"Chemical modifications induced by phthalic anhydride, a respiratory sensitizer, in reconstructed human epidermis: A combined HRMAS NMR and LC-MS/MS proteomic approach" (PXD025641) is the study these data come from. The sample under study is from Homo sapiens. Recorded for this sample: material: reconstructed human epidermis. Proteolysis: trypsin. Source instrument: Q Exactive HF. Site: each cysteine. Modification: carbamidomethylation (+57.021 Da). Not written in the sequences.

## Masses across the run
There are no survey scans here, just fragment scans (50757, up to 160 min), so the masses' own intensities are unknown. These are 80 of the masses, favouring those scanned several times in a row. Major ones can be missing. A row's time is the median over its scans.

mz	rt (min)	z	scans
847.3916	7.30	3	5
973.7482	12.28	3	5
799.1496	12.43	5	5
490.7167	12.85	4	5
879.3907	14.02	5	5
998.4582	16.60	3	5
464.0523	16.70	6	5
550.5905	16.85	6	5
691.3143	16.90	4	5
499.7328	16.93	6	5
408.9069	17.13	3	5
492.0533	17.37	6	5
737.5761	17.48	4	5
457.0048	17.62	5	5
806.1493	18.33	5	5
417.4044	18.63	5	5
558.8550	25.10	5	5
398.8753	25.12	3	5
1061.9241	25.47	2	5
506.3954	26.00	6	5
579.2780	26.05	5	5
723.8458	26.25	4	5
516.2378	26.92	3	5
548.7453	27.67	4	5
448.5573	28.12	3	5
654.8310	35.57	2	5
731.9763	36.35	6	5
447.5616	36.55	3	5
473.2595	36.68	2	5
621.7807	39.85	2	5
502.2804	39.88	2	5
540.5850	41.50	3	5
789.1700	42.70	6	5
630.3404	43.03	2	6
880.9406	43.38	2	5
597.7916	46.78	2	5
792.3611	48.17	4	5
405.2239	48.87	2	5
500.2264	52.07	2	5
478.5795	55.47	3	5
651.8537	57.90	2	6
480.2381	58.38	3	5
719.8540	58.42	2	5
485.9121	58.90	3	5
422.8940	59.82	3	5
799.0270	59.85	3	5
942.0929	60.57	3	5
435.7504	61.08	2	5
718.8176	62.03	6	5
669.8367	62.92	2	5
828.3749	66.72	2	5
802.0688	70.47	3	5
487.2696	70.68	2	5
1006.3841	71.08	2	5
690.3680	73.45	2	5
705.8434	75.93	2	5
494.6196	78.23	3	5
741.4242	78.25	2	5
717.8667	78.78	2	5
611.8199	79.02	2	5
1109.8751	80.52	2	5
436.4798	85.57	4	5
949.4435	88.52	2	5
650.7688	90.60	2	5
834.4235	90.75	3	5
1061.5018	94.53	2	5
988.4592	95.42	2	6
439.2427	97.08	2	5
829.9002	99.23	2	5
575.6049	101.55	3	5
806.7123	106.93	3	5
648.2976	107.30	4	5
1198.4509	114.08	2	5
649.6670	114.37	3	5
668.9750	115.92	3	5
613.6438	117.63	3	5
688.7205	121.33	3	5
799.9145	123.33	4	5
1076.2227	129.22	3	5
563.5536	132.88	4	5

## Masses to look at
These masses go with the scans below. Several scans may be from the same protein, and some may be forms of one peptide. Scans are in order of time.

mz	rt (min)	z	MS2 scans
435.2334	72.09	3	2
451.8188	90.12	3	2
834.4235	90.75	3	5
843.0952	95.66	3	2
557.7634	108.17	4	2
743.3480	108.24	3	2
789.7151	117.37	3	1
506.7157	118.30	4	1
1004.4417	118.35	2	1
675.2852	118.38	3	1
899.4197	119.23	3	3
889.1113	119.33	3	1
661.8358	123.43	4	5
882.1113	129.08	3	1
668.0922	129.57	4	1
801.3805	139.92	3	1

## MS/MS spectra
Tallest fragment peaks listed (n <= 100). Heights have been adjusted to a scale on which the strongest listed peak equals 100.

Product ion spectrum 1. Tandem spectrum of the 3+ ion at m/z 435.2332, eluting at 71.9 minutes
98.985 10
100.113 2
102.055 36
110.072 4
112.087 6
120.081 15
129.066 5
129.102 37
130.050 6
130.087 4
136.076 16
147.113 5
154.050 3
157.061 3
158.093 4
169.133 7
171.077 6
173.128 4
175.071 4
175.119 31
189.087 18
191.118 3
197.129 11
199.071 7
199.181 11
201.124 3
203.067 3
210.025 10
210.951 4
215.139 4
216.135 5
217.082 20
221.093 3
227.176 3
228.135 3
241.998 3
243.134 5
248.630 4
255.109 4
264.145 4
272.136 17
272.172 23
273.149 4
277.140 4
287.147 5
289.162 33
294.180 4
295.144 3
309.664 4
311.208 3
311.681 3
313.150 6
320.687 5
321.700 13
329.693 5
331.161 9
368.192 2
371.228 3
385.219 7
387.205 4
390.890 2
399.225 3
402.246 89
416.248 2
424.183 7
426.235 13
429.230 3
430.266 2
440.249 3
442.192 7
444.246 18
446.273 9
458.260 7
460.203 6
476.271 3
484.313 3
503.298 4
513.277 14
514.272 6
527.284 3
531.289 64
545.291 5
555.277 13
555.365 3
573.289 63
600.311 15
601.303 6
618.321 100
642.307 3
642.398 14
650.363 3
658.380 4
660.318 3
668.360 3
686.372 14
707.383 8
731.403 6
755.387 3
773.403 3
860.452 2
Top hit: N[+0.9840]SKIEISELNR
Confidence: very high
Could also be: nothing close
Protein: Keratin, type II cytoskeletal 1 (KRT1, P04264) (or a close relative)
Identified fragments:
102.055	Imm-E
112.087	Imm-R-NH3
158.093	y1-NH3
173.128	int IS-CO
175.071	a2
175.119	y1
189.087	int SE-CO
199.071	int SE-H2O
201.124	int IS
203.067	b2
215.139	int IE-CO
216.135	int SK
217.082	int SE
228.135	int LN
243.134	int IE
272.136	y2-NH3
287.147	b5++
289.162	y2
309.664	y5++
313.150	b3-H2O
331.161	b3
371.228	int KIE
385.219	y3-NH3
387.205	b7++
402.246	y3
416.248	a4
426.235	b4-H2O
429.230	p-H2O+++
444.246	b4
458.260	int SKIE
484.313	int KIEI
513.277	y4-H2O
531.289	y4
545.291	a5
555.277	b5-H2O
573.289	b5
600.311	y5-H2O
618.321	y5
658.380	a6
668.360	b6-H2O
686.372	b6
731.403	y6
755.387	b7-H2O
773.403	b7
860.452	y7

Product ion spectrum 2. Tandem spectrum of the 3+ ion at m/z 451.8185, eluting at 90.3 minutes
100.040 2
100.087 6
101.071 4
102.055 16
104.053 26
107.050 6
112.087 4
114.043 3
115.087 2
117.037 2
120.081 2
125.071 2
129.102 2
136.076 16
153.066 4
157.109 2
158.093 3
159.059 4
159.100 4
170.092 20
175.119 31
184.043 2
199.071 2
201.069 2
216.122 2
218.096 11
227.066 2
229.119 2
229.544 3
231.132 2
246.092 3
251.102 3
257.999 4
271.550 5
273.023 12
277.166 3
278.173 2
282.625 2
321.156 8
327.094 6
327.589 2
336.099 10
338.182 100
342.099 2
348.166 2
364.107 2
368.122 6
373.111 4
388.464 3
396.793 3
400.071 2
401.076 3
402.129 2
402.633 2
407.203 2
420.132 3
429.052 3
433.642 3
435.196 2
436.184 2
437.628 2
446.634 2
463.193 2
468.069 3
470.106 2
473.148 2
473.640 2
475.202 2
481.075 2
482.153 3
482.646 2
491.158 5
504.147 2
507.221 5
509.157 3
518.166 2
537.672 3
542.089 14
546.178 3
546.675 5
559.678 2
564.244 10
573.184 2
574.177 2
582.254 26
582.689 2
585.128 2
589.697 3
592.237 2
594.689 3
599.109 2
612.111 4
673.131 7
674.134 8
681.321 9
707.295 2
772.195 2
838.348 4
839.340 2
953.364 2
Top hit: NMQDMVEDYR with an iron(III) ion in place of three protons (+52.911 Da); the site is not settled
Confidence: high
Could also be: nothing close
Protein: Keratin, type II cytoskeletal 1 (KRT1, P04264) (or a close relative)
Identified fragments:
101.071	Imm-Q
102.055	Imm-E
104.053	Imm-M
112.087	Imm-R-NH3
136.076	Imm-Y
157.109	y1-H2O
158.093	y1-NH3
175.119	y1
218.096	a2
229.119	int VE
246.092	b2
282.625	y4-H2O++
321.156	y2-NH3
338.182	y2
435.196	y3-H2O
436.184	y3-NH3
542.089	b4
564.244	y4-H2O
582.254	y4
673.131	b5
681.321	y5
772.195	b6

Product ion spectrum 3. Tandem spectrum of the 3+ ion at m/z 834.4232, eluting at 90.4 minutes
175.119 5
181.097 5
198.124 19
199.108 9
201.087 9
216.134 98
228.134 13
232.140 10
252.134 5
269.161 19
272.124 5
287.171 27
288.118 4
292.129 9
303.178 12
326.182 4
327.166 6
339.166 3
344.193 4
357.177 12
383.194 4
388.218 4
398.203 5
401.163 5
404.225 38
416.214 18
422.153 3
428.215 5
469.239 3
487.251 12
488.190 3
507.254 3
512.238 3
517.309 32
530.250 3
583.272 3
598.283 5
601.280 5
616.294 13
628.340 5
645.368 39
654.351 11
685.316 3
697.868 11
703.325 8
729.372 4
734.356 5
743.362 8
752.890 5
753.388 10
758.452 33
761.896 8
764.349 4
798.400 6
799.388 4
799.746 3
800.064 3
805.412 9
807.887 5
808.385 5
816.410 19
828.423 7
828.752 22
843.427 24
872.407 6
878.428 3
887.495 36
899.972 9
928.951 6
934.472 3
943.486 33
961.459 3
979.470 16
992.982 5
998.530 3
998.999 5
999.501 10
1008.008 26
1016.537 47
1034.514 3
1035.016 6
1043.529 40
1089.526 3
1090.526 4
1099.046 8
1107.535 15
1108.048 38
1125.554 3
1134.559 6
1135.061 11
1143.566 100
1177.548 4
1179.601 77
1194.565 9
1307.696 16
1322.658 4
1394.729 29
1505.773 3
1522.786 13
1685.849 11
Top hit: SKAEAESLYQSKYEELQITAGR
Confidence: very high
Could also be: nothing close
Protein: Keratin, type II cytoskeletal 1 (KRT1, P04264) (or a close relative)
Identified fragments:
175.119	y1
198.124	b2-H2O
199.108	b2-NH3
201.087	int AE
216.134	b2
232.140	y2
269.161	b3-H2O
272.124	int AEA
287.171	b3
288.118	int AES
292.129	int YQ
303.178	y3
326.182	int QSK-H2O
344.193	int QSK
388.218	a4
398.203	b4-H2O
401.163	int AEAE
404.225	y4
416.214	b4
422.153	int YEE
469.239	b5-H2O
487.251	b5
507.254	int YQSK
517.309	y5
598.283	b6-H2O
616.294	b6
628.340	y6-NH3
645.368	y6
654.351	y11++
685.316	b7-H2O
697.868	y12++
703.325	b7
734.356	b13-H2O++
743.362	b13++
752.890	y13-H2O++
753.388	y13-NH3++
758.452	y7
761.896	y13++
798.400	b8-H2O
799.388	b8-NH3
805.412	y21+++
807.887	b14++
808.385	b14++ M+1
816.410	b8
828.423	p-H2O+++
828.752	p-NH3+++
843.427	y14++
872.407	b15++
887.495	y8
899.972	y15++
928.951	b16++
943.486	y16++
961.459	b9-H2O
979.470	b9
992.982	b17++
998.530	y9-H2O
998.999	y17-H2O++
999.501	y9-NH3
1008.008	y17++
1016.537	y9
1034.514	y18-H2O++
1035.016	y18-NH3++
1043.529	y18++
1089.526	b10-H2O
1099.046	y19-H2O++
1107.535	b10
1108.048	y19++
1134.559	y20-H2O++
1135.061	y20-NH3++
1143.566	y20++
1179.601	y10
1194.565	b11
1307.696	y11
1322.658	b12
1394.729	y12
1522.786	y13
1685.849	y14

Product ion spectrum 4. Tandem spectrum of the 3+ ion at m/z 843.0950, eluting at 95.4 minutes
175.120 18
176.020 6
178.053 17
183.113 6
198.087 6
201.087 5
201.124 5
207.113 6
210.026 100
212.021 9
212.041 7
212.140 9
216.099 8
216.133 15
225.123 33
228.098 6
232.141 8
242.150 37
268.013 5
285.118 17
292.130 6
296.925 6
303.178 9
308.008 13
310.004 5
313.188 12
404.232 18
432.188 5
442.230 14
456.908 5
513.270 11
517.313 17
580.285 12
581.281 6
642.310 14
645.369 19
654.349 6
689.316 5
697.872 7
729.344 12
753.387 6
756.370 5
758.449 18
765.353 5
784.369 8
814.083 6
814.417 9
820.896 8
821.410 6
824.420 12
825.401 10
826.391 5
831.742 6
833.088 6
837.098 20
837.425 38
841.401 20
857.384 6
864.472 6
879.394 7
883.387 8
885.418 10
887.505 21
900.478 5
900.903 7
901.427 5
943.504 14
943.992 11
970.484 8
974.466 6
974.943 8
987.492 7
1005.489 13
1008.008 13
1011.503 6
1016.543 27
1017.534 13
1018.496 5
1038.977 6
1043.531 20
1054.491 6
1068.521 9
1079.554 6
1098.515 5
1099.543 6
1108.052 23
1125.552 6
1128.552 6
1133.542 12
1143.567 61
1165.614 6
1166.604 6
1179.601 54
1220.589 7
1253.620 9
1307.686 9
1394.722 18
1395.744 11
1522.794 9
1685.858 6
Against scan 3, the neutral mass is about 26.02 Da heavier. Shared peaks include scan 3's y12++, y13, y14, y16++, y17++, y18++, y19++ and y20++. Moved by the same mass: scan 3's b2 to 242.150, b3 to 313.188, b4 to 442.230, b5 to 513.270, b6 to 642.310.
Top hit: [+26.0157]-SKAEAESLYQSKYEELQITAGR
Confidence: moderate
Could also be: nothing close
Protein: Keratin, type II cytoskeletal 1 (KRT1, P04264) (or a close relative), if the peptide is right
Identified fragments:
175.120	y1
183.113	int SL-H2O
198.087	int QS-H2O
201.087	int AE
201.124	int SL
216.099	int QS
216.133	int SK
225.123	b2-NH3
232.141	y2
242.150	b2
292.130	int YQ
303.178	y3
313.188	b3
404.232	y4
442.230	b4
513.270	b5
517.313	y5
642.310	b6
645.369	y6
654.349	y11++
697.872	y12++
729.344	b7
753.387	y13-NH3++
756.370	b13++
758.449	y7
820.896	b14++
824.420	b8-H2O
825.401	b8-NH3
837.098	p-H2O+++
837.425	p-NH3+++
885.418	b15++
887.505	y8
943.504	y16++
987.492	b9-H2O
1005.489	b9
1008.008	y17++
1016.543	y9
1043.531	y18++
1099.543	y19-NH3++
1108.052	y19++
1133.542	b10
1143.567	y20++
1179.601	y10
1220.589	b11
1307.686	y11
1394.722	y12
1522.794	y13
1685.858	y14

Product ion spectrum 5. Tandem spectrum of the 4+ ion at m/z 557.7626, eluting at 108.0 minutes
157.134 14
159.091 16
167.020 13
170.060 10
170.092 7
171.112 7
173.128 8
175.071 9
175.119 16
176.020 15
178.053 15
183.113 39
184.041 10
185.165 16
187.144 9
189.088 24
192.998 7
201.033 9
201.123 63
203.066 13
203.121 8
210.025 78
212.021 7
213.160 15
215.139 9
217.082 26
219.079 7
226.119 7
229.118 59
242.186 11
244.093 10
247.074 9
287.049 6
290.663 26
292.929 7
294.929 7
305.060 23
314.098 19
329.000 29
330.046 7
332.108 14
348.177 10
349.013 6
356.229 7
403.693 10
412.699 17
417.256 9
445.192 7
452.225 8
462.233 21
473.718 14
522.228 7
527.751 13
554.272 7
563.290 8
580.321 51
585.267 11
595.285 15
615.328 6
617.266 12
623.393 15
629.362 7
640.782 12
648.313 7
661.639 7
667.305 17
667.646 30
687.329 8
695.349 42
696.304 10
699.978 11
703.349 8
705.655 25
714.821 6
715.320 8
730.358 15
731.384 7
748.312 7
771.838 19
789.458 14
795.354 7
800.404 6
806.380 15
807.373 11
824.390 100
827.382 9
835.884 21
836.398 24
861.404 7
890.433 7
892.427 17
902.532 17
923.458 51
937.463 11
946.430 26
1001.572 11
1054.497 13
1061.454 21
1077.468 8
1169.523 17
Top hit: LDSELKNMQDMVEDYRNK
Confidence: very high
Could also be: nothing close
Protein: Keratin, type II cytoskeletal 1 (KRT1, P04264) (or a close relative)
Identified fragments:
175.071	int DS-CO
189.088	int SE-CO
201.123	a2
203.066	int DS
217.082	int SE
219.079	int DM-CO
229.118	b2
242.186	int LK
244.093	int QD
247.074	int DM
290.663	y4++
314.098	int DSE-H2O
332.108	int DSE
348.177	y5++
356.229	int LKN
403.693	y6-H2O++
412.699	y6++
417.256	y3
445.192	b4
462.233	y7++
527.751	y8++
563.290	y4-NH3
580.321	y4
585.267	y9++
595.285	y14+++
640.782	y10-NH3++
667.305	y16+++
667.646	y16+++ M+1
695.349	y5
705.655	y17+++
714.821	y11++
715.320	y11++ M+1
771.838	y12++
800.404	b7
806.380	y6-H2O
824.390	y6
835.884	y13++
892.427	y14++
923.458	y7
1054.497	y8
1169.523	y9

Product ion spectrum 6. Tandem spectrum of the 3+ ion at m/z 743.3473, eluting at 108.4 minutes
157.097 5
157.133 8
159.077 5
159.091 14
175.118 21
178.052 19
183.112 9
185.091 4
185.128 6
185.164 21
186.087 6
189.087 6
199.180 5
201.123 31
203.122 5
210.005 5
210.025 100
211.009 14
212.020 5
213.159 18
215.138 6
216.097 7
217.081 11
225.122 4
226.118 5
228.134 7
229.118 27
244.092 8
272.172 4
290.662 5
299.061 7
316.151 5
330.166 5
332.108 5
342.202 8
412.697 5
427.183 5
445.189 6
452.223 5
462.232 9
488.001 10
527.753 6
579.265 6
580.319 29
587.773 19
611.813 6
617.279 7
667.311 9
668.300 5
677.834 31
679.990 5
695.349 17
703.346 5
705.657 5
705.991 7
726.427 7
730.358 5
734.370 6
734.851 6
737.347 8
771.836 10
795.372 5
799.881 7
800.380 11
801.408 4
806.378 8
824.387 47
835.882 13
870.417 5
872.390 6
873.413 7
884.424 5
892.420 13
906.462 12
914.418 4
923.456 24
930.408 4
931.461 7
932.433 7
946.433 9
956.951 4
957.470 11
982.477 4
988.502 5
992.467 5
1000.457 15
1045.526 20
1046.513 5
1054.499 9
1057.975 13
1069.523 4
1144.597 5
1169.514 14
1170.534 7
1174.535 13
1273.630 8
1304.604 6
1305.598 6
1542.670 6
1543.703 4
The same neutral mass as scan 5, in a different charge state and at about the same time. The peaks in common include scan 5's y8, y8++, y9, y12++, y13++, y14++, y16+++ and y17+++.
Top hit: LDSELKNMQDMVEDYRNK
Confidence: very high
Could also be: nothing close
Protein: Keratin, type II cytoskeletal 1 (KRT1, P04264) (or a close relative)
Identified fragments:
201.123	a2
229.118	b2
290.662	y4++
316.151	b3
330.166	int SEL
332.108	int DSE
412.697	y6++
427.183	b4-H2O
445.189	b4
462.232	y7++
527.753	y8++
579.265	b10-NH3++
580.319	y4
587.773	b10++
667.311	y16+++
695.349	y5
705.657	y17+++
705.991	y17+++ M+1
737.347	p-H2O+++
771.836	y12++
806.378	y6-H2O
824.387	y6
835.882	y13++
892.420	y14++
914.418	b8-NH3
923.456	y7
931.461	b8
956.951	y15++
1000.457	y16++
1054.499	y8
1057.975	y17++
1169.514	y9
1174.535	b10
1305.598	b11
1542.670	y12

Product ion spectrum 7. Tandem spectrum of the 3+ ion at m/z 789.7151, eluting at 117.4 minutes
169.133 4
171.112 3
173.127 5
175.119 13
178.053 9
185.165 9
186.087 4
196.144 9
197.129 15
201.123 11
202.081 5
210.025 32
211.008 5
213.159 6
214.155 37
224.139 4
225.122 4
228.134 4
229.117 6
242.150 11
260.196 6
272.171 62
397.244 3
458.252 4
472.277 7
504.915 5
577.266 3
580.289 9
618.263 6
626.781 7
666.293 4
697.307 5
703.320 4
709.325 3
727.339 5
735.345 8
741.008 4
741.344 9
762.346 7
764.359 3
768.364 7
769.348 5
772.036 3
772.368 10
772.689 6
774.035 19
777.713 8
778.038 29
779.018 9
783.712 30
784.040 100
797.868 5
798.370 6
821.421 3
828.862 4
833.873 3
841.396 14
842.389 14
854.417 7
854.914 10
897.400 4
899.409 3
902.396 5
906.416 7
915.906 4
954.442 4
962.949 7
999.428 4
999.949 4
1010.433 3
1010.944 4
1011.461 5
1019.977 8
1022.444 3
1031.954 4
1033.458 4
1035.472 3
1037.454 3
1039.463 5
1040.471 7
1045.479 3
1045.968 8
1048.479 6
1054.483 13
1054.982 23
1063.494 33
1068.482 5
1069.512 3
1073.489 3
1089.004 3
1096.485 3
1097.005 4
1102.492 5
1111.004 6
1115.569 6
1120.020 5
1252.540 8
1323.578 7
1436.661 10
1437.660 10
Top hit: QISNLQQSISDAEQRGENALK and a potassium ion in place of a proton (+37.956 Da), position not fixed by the fragments
Confidence: high
Could also be: nothing close
Protein: Keratin, type II cytoskeletal 1 (KRT1, P04264) (or a close relative)
Identified fragments:
173.127	int IS-CO
186.087	int NA
201.123	int IS
202.081	int SN
214.155	a2
224.139	b2-H2O
225.122	b2-NH3
228.134	int NL
242.150	b2
260.196	y2
458.252	y8++
709.325	y19+++
769.348	y14-H2O++
783.712	p-H2O+++
784.040	p-NH3+++
833.873	y15-NH3++
842.389	y15++
897.400	b16++
906.416	y16++
954.442	y17-NH3++
962.949	y17++
1010.433	b18-NH3++
1011.461	y18-NH3++
1019.977	y18++
1045.479	b19-H2O++
1045.968	b19-NH3++
1054.483	b19++
1054.982	y19-NH3++
1063.494	y19++
1102.492	b20-NH3++
1111.004	b20++
1115.569	y10
1120.020	y20++
1252.540	b11
1323.578	b12

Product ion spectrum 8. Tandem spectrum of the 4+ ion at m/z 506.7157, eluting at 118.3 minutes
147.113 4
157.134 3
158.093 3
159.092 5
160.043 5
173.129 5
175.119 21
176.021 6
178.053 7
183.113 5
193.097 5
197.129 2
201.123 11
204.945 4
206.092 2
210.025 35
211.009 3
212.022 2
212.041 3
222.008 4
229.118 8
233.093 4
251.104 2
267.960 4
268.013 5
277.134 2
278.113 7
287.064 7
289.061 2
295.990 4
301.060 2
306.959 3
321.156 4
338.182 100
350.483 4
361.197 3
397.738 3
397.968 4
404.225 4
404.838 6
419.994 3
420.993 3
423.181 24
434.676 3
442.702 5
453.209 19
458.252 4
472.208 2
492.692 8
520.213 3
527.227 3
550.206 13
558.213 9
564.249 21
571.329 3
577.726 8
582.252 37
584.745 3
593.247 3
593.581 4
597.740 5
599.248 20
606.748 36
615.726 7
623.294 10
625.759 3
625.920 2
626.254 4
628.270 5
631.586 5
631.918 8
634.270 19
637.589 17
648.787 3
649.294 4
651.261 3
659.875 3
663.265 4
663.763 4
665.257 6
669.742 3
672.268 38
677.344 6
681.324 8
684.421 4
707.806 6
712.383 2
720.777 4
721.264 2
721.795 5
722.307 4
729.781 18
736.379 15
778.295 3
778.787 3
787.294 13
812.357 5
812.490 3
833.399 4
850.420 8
Relative to scan 6, the neutral mass is about 204.19 Da lighter. The peaks in common include scan 6's b2. Moved by the same mass, divided by the ion's charge: scan 6's y12++ to 669.742 (y10++ here), y16+++ to 599.248 (y14+++ here), y17+++ to 637.589 (y15+++ here).
Top hit: LDSELKNMQDMVEDYR plus a calcium ion in place of two protons (+37.947 Da), site not determined
Confidence: high
Could also be: nothing close
Protein: Keratin, type II cytoskeletal 1 (KRT1, P04264) (or a close relative)
Identified fragments:
158.093	y1-NH3
175.119	y1
201.123	a2
229.118	b2
321.156	y2-NH3
338.182	y2
453.209	y3
527.227	y12+++
582.252	y4
597.740	b10-H2O++
599.248	y14+++
606.748	b10++
637.589	y15+++
663.265	b11-H2O++
663.763	b11-H2O++ M+1
669.742	y10++
672.268	b11++
681.324	y5
721.795	b12++
812.357	y6

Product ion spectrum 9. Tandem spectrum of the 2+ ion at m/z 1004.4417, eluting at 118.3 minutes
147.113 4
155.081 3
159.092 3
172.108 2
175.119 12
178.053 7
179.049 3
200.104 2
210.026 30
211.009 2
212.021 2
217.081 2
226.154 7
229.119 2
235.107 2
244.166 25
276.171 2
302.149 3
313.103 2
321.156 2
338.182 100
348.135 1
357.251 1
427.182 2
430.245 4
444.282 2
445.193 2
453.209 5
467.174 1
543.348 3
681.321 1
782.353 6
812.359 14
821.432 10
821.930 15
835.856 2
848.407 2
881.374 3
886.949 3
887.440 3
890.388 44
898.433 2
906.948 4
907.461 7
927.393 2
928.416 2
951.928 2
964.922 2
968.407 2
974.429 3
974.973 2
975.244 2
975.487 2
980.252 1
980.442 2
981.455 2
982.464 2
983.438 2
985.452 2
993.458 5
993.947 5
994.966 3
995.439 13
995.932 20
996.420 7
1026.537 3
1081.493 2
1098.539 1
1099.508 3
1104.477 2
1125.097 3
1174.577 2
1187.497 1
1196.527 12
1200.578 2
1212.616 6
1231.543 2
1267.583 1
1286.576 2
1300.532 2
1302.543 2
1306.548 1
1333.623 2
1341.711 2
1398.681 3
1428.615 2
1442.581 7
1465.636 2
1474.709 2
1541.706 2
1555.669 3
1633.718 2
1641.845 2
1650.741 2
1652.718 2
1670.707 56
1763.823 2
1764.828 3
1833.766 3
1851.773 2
Against scan 8, the neutral mass is about 15.96 Da lighter. The peaks in common include that scan's b2, y1, y2, y3, y5 and y6.
Top hit: LDSELKNMQDMVEDYR plus a sodium ion in place of a proton (+21.982 Da), site not determined
Confidence: high
Could also be: nothing close
Protein: Keratin, type II cytoskeletal 1 (KRT1, P04264) (or a close relative)
Identified fragments:
175.119	y1
229.119	b2
321.156	y2-NH3
338.182	y2
453.209	y3
467.174	b4
681.321	y5
812.359	y6
835.856	b14++
881.374	y14-H2O++
890.388	y14++
927.393	y7
995.439	p-H2O++
995.932	p-NH3++
1081.493	b9
1196.527	b10
1300.532	y10
1428.615	y11
1541.706	y12
1555.669	b13
1670.707	b14
1833.766	b15

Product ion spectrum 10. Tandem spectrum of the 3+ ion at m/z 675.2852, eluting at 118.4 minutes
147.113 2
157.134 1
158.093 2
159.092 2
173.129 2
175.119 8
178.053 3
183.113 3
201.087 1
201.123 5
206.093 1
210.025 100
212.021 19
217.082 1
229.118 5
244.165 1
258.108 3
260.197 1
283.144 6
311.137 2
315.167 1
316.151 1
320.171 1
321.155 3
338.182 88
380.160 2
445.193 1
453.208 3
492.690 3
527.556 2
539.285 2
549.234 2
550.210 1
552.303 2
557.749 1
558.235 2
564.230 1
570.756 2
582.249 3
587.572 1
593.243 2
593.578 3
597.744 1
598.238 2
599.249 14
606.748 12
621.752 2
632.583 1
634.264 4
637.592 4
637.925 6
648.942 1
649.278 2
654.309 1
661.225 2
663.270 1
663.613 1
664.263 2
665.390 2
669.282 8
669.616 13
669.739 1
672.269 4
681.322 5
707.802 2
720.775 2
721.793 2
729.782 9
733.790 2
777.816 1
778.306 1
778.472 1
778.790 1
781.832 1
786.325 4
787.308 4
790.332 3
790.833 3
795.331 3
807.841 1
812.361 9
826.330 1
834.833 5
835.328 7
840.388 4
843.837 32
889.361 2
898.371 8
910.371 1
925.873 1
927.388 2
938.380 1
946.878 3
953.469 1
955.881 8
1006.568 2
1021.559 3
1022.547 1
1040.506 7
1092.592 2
The same neutral mass and time as scan 8, whose y2, y3, y4, y5, y6, y10++, y14+++ and y15+++ recur. So this is probably the same peptide, although on its own this scan gives no match.
Top hit: unidentified

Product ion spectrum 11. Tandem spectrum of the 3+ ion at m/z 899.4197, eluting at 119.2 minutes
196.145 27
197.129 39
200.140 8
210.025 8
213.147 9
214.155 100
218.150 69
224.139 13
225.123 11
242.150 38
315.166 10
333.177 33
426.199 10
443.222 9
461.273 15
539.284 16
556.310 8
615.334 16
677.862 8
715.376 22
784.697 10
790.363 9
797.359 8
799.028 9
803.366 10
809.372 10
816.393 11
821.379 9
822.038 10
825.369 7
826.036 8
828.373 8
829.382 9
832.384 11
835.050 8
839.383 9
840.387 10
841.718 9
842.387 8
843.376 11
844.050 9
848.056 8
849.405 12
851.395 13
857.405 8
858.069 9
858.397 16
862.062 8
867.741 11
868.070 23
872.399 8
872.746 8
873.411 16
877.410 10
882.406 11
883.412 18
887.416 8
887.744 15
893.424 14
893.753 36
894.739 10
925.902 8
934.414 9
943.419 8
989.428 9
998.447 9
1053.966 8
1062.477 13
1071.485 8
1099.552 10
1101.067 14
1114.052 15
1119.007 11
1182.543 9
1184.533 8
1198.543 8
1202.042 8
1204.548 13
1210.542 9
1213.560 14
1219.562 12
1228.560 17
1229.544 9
Top hit: QISNLQQSISDAEQRGENALKDAK + an iron(III) ion in place of three protons (+52.911 Da) (site open)
Confidence: low
Could also be: nothing close
Protein: Keratin, type II cytoskeletal 1 (KRT1, P04264) (or a close relative), if the peptide is right
Identified fragments:
200.140	y2-H2O
214.155	a2
218.150	y2
224.139	b2-H2O
225.123	b2-NH3
242.150	b2
315.166	y3-H2O
333.177	y3
426.199	b4-NH3
443.222	b4
461.273	y4
539.284	b5-NH3
556.310	b5
615.334	y11++
715.376	y13++
893.424	p-H2O+++
893.753	p-NH3+++
1119.007	y20-NH3++
1182.543	b21++
1184.533	y21++

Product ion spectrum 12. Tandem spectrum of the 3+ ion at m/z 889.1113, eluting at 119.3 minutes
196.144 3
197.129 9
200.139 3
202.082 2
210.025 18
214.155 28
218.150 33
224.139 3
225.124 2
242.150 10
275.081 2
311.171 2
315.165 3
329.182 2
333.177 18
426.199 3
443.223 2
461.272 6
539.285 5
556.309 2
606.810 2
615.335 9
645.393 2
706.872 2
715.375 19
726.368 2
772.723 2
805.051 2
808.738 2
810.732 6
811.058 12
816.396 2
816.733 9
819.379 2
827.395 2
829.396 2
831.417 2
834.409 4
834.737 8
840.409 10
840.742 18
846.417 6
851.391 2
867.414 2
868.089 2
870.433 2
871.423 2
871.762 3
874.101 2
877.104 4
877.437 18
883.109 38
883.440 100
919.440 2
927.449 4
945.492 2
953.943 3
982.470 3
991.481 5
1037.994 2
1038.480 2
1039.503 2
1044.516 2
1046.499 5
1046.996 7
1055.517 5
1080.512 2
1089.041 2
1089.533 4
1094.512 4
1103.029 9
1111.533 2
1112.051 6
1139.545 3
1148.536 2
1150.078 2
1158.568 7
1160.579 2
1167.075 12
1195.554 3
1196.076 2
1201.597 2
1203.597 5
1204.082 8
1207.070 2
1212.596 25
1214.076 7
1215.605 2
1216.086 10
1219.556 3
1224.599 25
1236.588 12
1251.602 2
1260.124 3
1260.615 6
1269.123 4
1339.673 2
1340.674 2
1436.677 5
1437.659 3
Relative to scan 7, the neutral mass is about 298.19 Da heavier. Shared peaks include scan 7's b2. Moved by the same mass, divided by the ion's charge: scan 7's b16++ to 1046.499 (b19++ here), y15++ to 991.481 (y18++ here), y16++ to 1055.517 (y19++ here), y17++ to 1112.051 (y20++ here), y19++ to 1212.596 (y22++ here).
Top hit: QISNLQQSISDAEQRGENALKDAK plus a sodium ion in place of a proton (+21.982 Da), site not determined
Confidence: high
Could also be: nothing close
Protein: Keratin, type II cytoskeletal 1 (KRT1, P04264) (or a close relative)
Identified fragments:
200.139	y2-H2O
202.082	int SN
214.155	a2
218.150	y2
224.139	b2-H2O
225.124	b2-NH3
242.150	b2
311.171	b3-H2O
315.165	y3-H2O
329.182	b3
333.177	y3
426.199	b4-NH3
443.223	b4
461.272	y4
539.285	b5-NH3
556.309	b5
615.335	y11++
645.393	y6
715.375	y13++
827.395	y15++
883.109	p-H2O+++
883.440	p-NH3+++
927.449	y17++
945.492	y9
953.943	b17++
982.470	y18-H2O++
991.481	y18++
1046.499	b19++
1046.996	y19-NH3++
1055.517	y19++
1094.512	b20-NH3++
1103.029	b20++
1112.051	y20++
1158.568	b21-NH3++
1167.075	b21++
1203.597	y22-H2O++
1204.082	y22-NH3++
1212.596	y22++
1216.086	b22-NH3++
1219.556	b11-NH3
1224.599	b22++
1236.588	b11
1251.602	b23-NH3++
1260.615	y23-NH3++
1269.123	y23++
1436.677	b13

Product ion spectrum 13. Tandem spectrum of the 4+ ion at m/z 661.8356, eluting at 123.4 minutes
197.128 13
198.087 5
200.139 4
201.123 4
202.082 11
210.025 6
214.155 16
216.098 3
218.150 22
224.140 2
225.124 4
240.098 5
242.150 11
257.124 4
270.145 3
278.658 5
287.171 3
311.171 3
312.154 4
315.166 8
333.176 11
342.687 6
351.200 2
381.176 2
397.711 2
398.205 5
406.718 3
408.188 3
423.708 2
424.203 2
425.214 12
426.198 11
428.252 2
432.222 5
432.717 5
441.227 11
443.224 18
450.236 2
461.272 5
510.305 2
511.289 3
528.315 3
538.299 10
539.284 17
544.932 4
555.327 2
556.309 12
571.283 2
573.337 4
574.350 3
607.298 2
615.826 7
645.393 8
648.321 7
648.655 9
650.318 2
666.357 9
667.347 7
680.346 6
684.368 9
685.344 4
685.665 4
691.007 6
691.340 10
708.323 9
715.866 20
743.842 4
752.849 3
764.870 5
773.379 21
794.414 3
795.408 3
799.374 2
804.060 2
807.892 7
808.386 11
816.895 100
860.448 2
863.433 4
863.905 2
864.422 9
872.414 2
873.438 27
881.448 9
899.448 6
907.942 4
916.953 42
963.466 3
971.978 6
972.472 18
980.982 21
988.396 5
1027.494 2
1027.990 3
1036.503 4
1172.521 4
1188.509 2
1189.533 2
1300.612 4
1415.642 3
Relative to scan 12, the neutral mass is about 21.00 Da lighter. Recurring here: that scan's b2, b4, b5, y2, y3, y4 and y6. Moved by the same mass, divided by the ion's charge: that scan's y15++ to 816.895, y17++ to 916.953, y18++ to 980.982.
Top hit: QISNLQQSISDAEQRGEN[+0.9840]ALKDAK
Confidence: moderate
Could also be: QISNLQQSISDAEQ[+0.9840]RGENALKDAK (very low); QISNLQQSISDAEQR[+0.9840]GENALKDAK (very low)
Too few site-determining ions to place the modification firmly.
Protein: Keratin, type II cytoskeletal 1 (KRT1, P04264) (or a close relative)
Identified fragments (top candidate):
198.087	int QS-H2O
200.139	y2-H2O
201.123	y2-NH3
202.082	int SN
214.155	a2
216.098	int QS
218.150	y2
224.140	b2-H2O
225.124	b2-NH3
242.150	b2
257.124	int QQ
311.171	b3-H2O
312.154	b3-NH3
315.166	y3-H2O
333.176	y3
425.214	b4-H2O
426.198	b4-NH3
428.252	int ISNL
443.224	b4
461.272	y4
528.315	a5
538.299	b5-H2O
539.284	b5-NH3
544.932	y15+++
556.309	b5
574.350	y5
615.826	y11++
645.393	y6
666.357	b6-H2O
667.347	b6-NH3
680.346	y12++
684.368	b6
715.866	y13++
764.870	y14-NH3++
773.379	y14++
794.414	b7-H2O
807.892	y15-H2O++
808.386	y15-NH3++
816.895	y15++
873.438	y16++
881.448	b8-H2O
907.942	y17-H2O++
916.953	y17++
971.978	y18-H2O++
972.472	y18-NH3++
980.982	y18++
1036.503	y19-NH3++

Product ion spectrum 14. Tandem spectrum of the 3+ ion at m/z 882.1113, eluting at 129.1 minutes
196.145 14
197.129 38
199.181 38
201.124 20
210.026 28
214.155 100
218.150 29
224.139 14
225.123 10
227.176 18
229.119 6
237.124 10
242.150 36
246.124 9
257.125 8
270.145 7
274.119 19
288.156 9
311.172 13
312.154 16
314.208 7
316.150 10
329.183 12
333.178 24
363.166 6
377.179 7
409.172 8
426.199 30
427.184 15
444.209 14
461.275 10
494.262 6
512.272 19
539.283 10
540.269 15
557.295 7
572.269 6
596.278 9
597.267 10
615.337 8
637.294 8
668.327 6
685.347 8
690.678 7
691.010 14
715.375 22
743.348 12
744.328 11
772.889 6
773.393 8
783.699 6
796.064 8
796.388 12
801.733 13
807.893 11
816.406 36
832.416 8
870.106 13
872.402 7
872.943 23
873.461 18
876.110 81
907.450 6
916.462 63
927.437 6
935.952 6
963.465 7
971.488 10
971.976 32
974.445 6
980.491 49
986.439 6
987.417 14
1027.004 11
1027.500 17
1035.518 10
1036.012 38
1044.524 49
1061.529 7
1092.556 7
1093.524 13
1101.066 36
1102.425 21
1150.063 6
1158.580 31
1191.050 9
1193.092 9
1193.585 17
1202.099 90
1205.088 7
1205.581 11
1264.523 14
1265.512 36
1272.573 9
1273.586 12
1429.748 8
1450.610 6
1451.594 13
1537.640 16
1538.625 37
Against scan 12, this peptide measures about 21.00 Da lighter. The peaks in common include scan 12's b2, b3, y2, y3, y4, y11++ and y13++. Moved by the same mass, divided by the ion's charge: that scan's y22++ to 1202.099.
Top hit: QISN[+0.9840]LQQSISDAEQRGENALKDAK
Confidence: very high
Could also be: nothing close
Protein: Keratin, type II cytoskeletal 1 (KRT1, P04264) (or a close relative)
Identified fragments:
201.124	y2-NH3
214.155	a2
218.150	y2
224.139	b2-H2O
225.123	b2-NH3
229.119	int N[+0.9840]L
242.150	b2
257.125	int QQ
270.145	int SIS-H2O
288.156	int SIS
311.172	b3-H2O
312.154	b3-NH3
316.150	y3-NH3
329.183	b3
333.178	y3
426.199	b4-H2O
427.184	b4-NH3
444.209	b4
461.275	y4
539.283	b5-H2O
540.269	b5-NH3
557.295	b5
615.337	y11++
668.327	b6-NH3
685.347	b6
715.375	y13++
772.889	y14++
773.393	y14++ M+1
796.388	b7-NH3
801.733	y22+++
807.893	y15-NH3++
816.406	y15++
872.943	y16++
876.110	p-H2O+++
907.450	y17-H2O++
916.462	y17++
971.488	y18-H2O++
971.976	y18-NH3++
980.491	y18++
1035.518	y19-H2O++
1036.012	y19-NH3++
1044.524	y19++
1092.556	y20-NH3++
1101.066	y20++
1150.063	y21-NH3++
1158.580	y21++
1193.092	y22-H2O++
1193.585	y22-NH3++
1202.099	y22++
1205.088	b22-H2O++
1205.581	b22-NH3++
1429.748	y13

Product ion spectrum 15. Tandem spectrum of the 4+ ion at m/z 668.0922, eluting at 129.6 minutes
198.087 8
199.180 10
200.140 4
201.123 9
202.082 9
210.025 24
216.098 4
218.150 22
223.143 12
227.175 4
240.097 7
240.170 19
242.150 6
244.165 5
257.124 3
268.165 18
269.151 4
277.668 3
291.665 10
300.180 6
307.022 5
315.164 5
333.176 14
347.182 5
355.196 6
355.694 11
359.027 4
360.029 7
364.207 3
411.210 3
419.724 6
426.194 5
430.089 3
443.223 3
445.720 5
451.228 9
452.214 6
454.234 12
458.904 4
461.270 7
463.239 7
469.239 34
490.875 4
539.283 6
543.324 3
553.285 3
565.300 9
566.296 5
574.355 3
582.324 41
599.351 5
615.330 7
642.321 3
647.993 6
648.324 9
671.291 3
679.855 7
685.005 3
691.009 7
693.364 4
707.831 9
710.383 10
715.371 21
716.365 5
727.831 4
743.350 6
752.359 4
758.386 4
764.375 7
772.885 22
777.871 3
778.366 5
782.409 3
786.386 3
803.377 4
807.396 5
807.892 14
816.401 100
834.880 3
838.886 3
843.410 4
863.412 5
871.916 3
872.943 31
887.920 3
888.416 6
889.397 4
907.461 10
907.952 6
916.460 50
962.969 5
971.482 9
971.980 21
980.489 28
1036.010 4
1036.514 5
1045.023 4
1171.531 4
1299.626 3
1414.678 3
Compared with scan 12, the neutral mass is about 4.03 Da heavier. Shared peaks include scan 12's y2, y3, y4, y11++ and y13++.
Top hit: [+26.0157]-QISNLQQSISDAEQRGENALKDAK
Confidence: high
Could also be: nothing close
Protein: Keratin, type II cytoskeletal 1 (KRT1, P04264) (or a close relative)
Identified fragments:
198.087	int QS-H2O
200.140	y2-H2O
201.123	y2-NH3
202.082	int SN
216.098	int QS
218.150	y2
240.170	a2
242.150	int LQ
257.124	int QQ
268.165	b2
315.164	y3-H2O
333.176	y3
355.196	b3
443.223	int SNLQ
451.228	b4-H2O
452.214	b4-NH3
461.270	y4
469.239	b4
565.300	b5-NH3
574.355	y5
582.324	b5
615.330	y11++
679.855	y12++
710.383	b6
715.371	y13++
764.375	y14-NH3++
772.885	y14++
807.396	y15-H2O++
807.892	y15-NH3++
816.401	y15++
872.943	y16++
907.461	b8-H2O
907.952	y17-NH3++
916.460	y17++
971.482	y18-H2O++
971.980	y18-NH3++
980.489	y18++
1036.010	y19-NH3++
1036.514	y19-NH3++ M+1

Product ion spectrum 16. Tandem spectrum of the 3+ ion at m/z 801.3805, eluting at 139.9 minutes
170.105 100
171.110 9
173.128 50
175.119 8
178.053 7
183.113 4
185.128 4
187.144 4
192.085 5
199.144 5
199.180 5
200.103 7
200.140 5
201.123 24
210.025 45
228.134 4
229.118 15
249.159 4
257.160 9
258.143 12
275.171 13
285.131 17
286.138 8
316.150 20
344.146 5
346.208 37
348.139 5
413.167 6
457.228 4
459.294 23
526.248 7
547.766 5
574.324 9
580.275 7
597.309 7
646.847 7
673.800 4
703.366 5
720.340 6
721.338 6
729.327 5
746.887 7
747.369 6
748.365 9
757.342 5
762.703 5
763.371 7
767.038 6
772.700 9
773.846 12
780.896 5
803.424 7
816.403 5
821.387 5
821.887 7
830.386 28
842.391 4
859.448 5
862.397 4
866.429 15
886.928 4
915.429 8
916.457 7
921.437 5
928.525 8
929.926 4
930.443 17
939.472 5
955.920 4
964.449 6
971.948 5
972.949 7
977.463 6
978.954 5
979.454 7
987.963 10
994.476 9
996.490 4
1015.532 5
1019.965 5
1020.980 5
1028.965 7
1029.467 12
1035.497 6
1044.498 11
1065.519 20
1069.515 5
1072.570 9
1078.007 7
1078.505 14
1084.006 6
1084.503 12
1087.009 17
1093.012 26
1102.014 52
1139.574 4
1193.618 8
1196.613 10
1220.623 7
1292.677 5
Top hit: unassigned

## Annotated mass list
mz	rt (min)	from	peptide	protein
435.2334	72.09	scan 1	N[+0.9840]SKIEISELNR	KRT1 (or a close relative)
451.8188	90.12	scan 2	NMQDMVEDYR plus an iron(III) ion in place of three protons (+52.911 Da), site not determined	KRT1 (or a close relative)
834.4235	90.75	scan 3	SKAEAESLYQSKYEELQITAGR	KRT1 (or a close relative)
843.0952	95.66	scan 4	[+26.0157]-SKAEAESLYQSKYEELQITAGR (uncertain)	KRT1 (or a close relative), if the peptide is right
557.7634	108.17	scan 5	LDSELKNMQDMVEDYRNK	KRT1 (or a close relative)
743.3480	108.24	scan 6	LDSELKNMQDMVEDYRNK	KRT1 (or a close relative)
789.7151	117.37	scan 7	QISNLQQSISDAEQRGENALK, carrying a potassium ion in place of a proton (+37.956 Da) at an undetermined site	KRT1 (or a close relative)
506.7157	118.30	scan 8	LDSELKNMQDMVEDYR with a calcium ion in place of two protons (+37.947 Da) (unlocalised)	KRT1 (or a close relative)
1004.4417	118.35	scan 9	LDSELKNMQDMVEDYR plus a sodium ion in place of a proton (+21.982 Da), site not determined	KRT1 (or a close relative)
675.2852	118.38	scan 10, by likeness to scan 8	LDSELKNMQDMVEDYR with a calcium ion in place of two protons (+37.947 Da); the site is not settled	KRT1 (or a close relative)
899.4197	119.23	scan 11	QISNLQQSISDAEQRGENALKDAK, carrying an iron(III) ion in place of three protons (+52.911 Da) at an undetermined site (only a guess)	KRT1 (or a close relative), if the peptide is right
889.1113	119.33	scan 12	QISNLQQSISDAEQRGENALKDAK, carrying a sodium ion in place of a proton (+21.982 Da) at an undetermined site	KRT1 (or a close relative)
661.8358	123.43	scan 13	QISNLQQSISDAEQRGEN[+0.9840]ALKDAK (site uncertain)	KRT1 (or a close relative)
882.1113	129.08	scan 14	QISN[+0.9840]LQQSISDAEQRGENALKDAK	KRT1 (or a close relative)
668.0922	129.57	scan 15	[+26.0157]-QISNLQQSISDAEQRGENALKDAK	KRT1 (or a close relative)
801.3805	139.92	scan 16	unassigned	-

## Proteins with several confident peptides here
- Scans 1, 2, 3, 5, 6, 7, 8, 9, 12, 13, 14 and 15: 7 peptides of Keratin, type II cytoskeletal 1 (KRT1, P04264). These scans cover residues 252-269, 365-386, 393-403 and 418-441 of its 644 residues. Scans 4 and 11 may belong here too.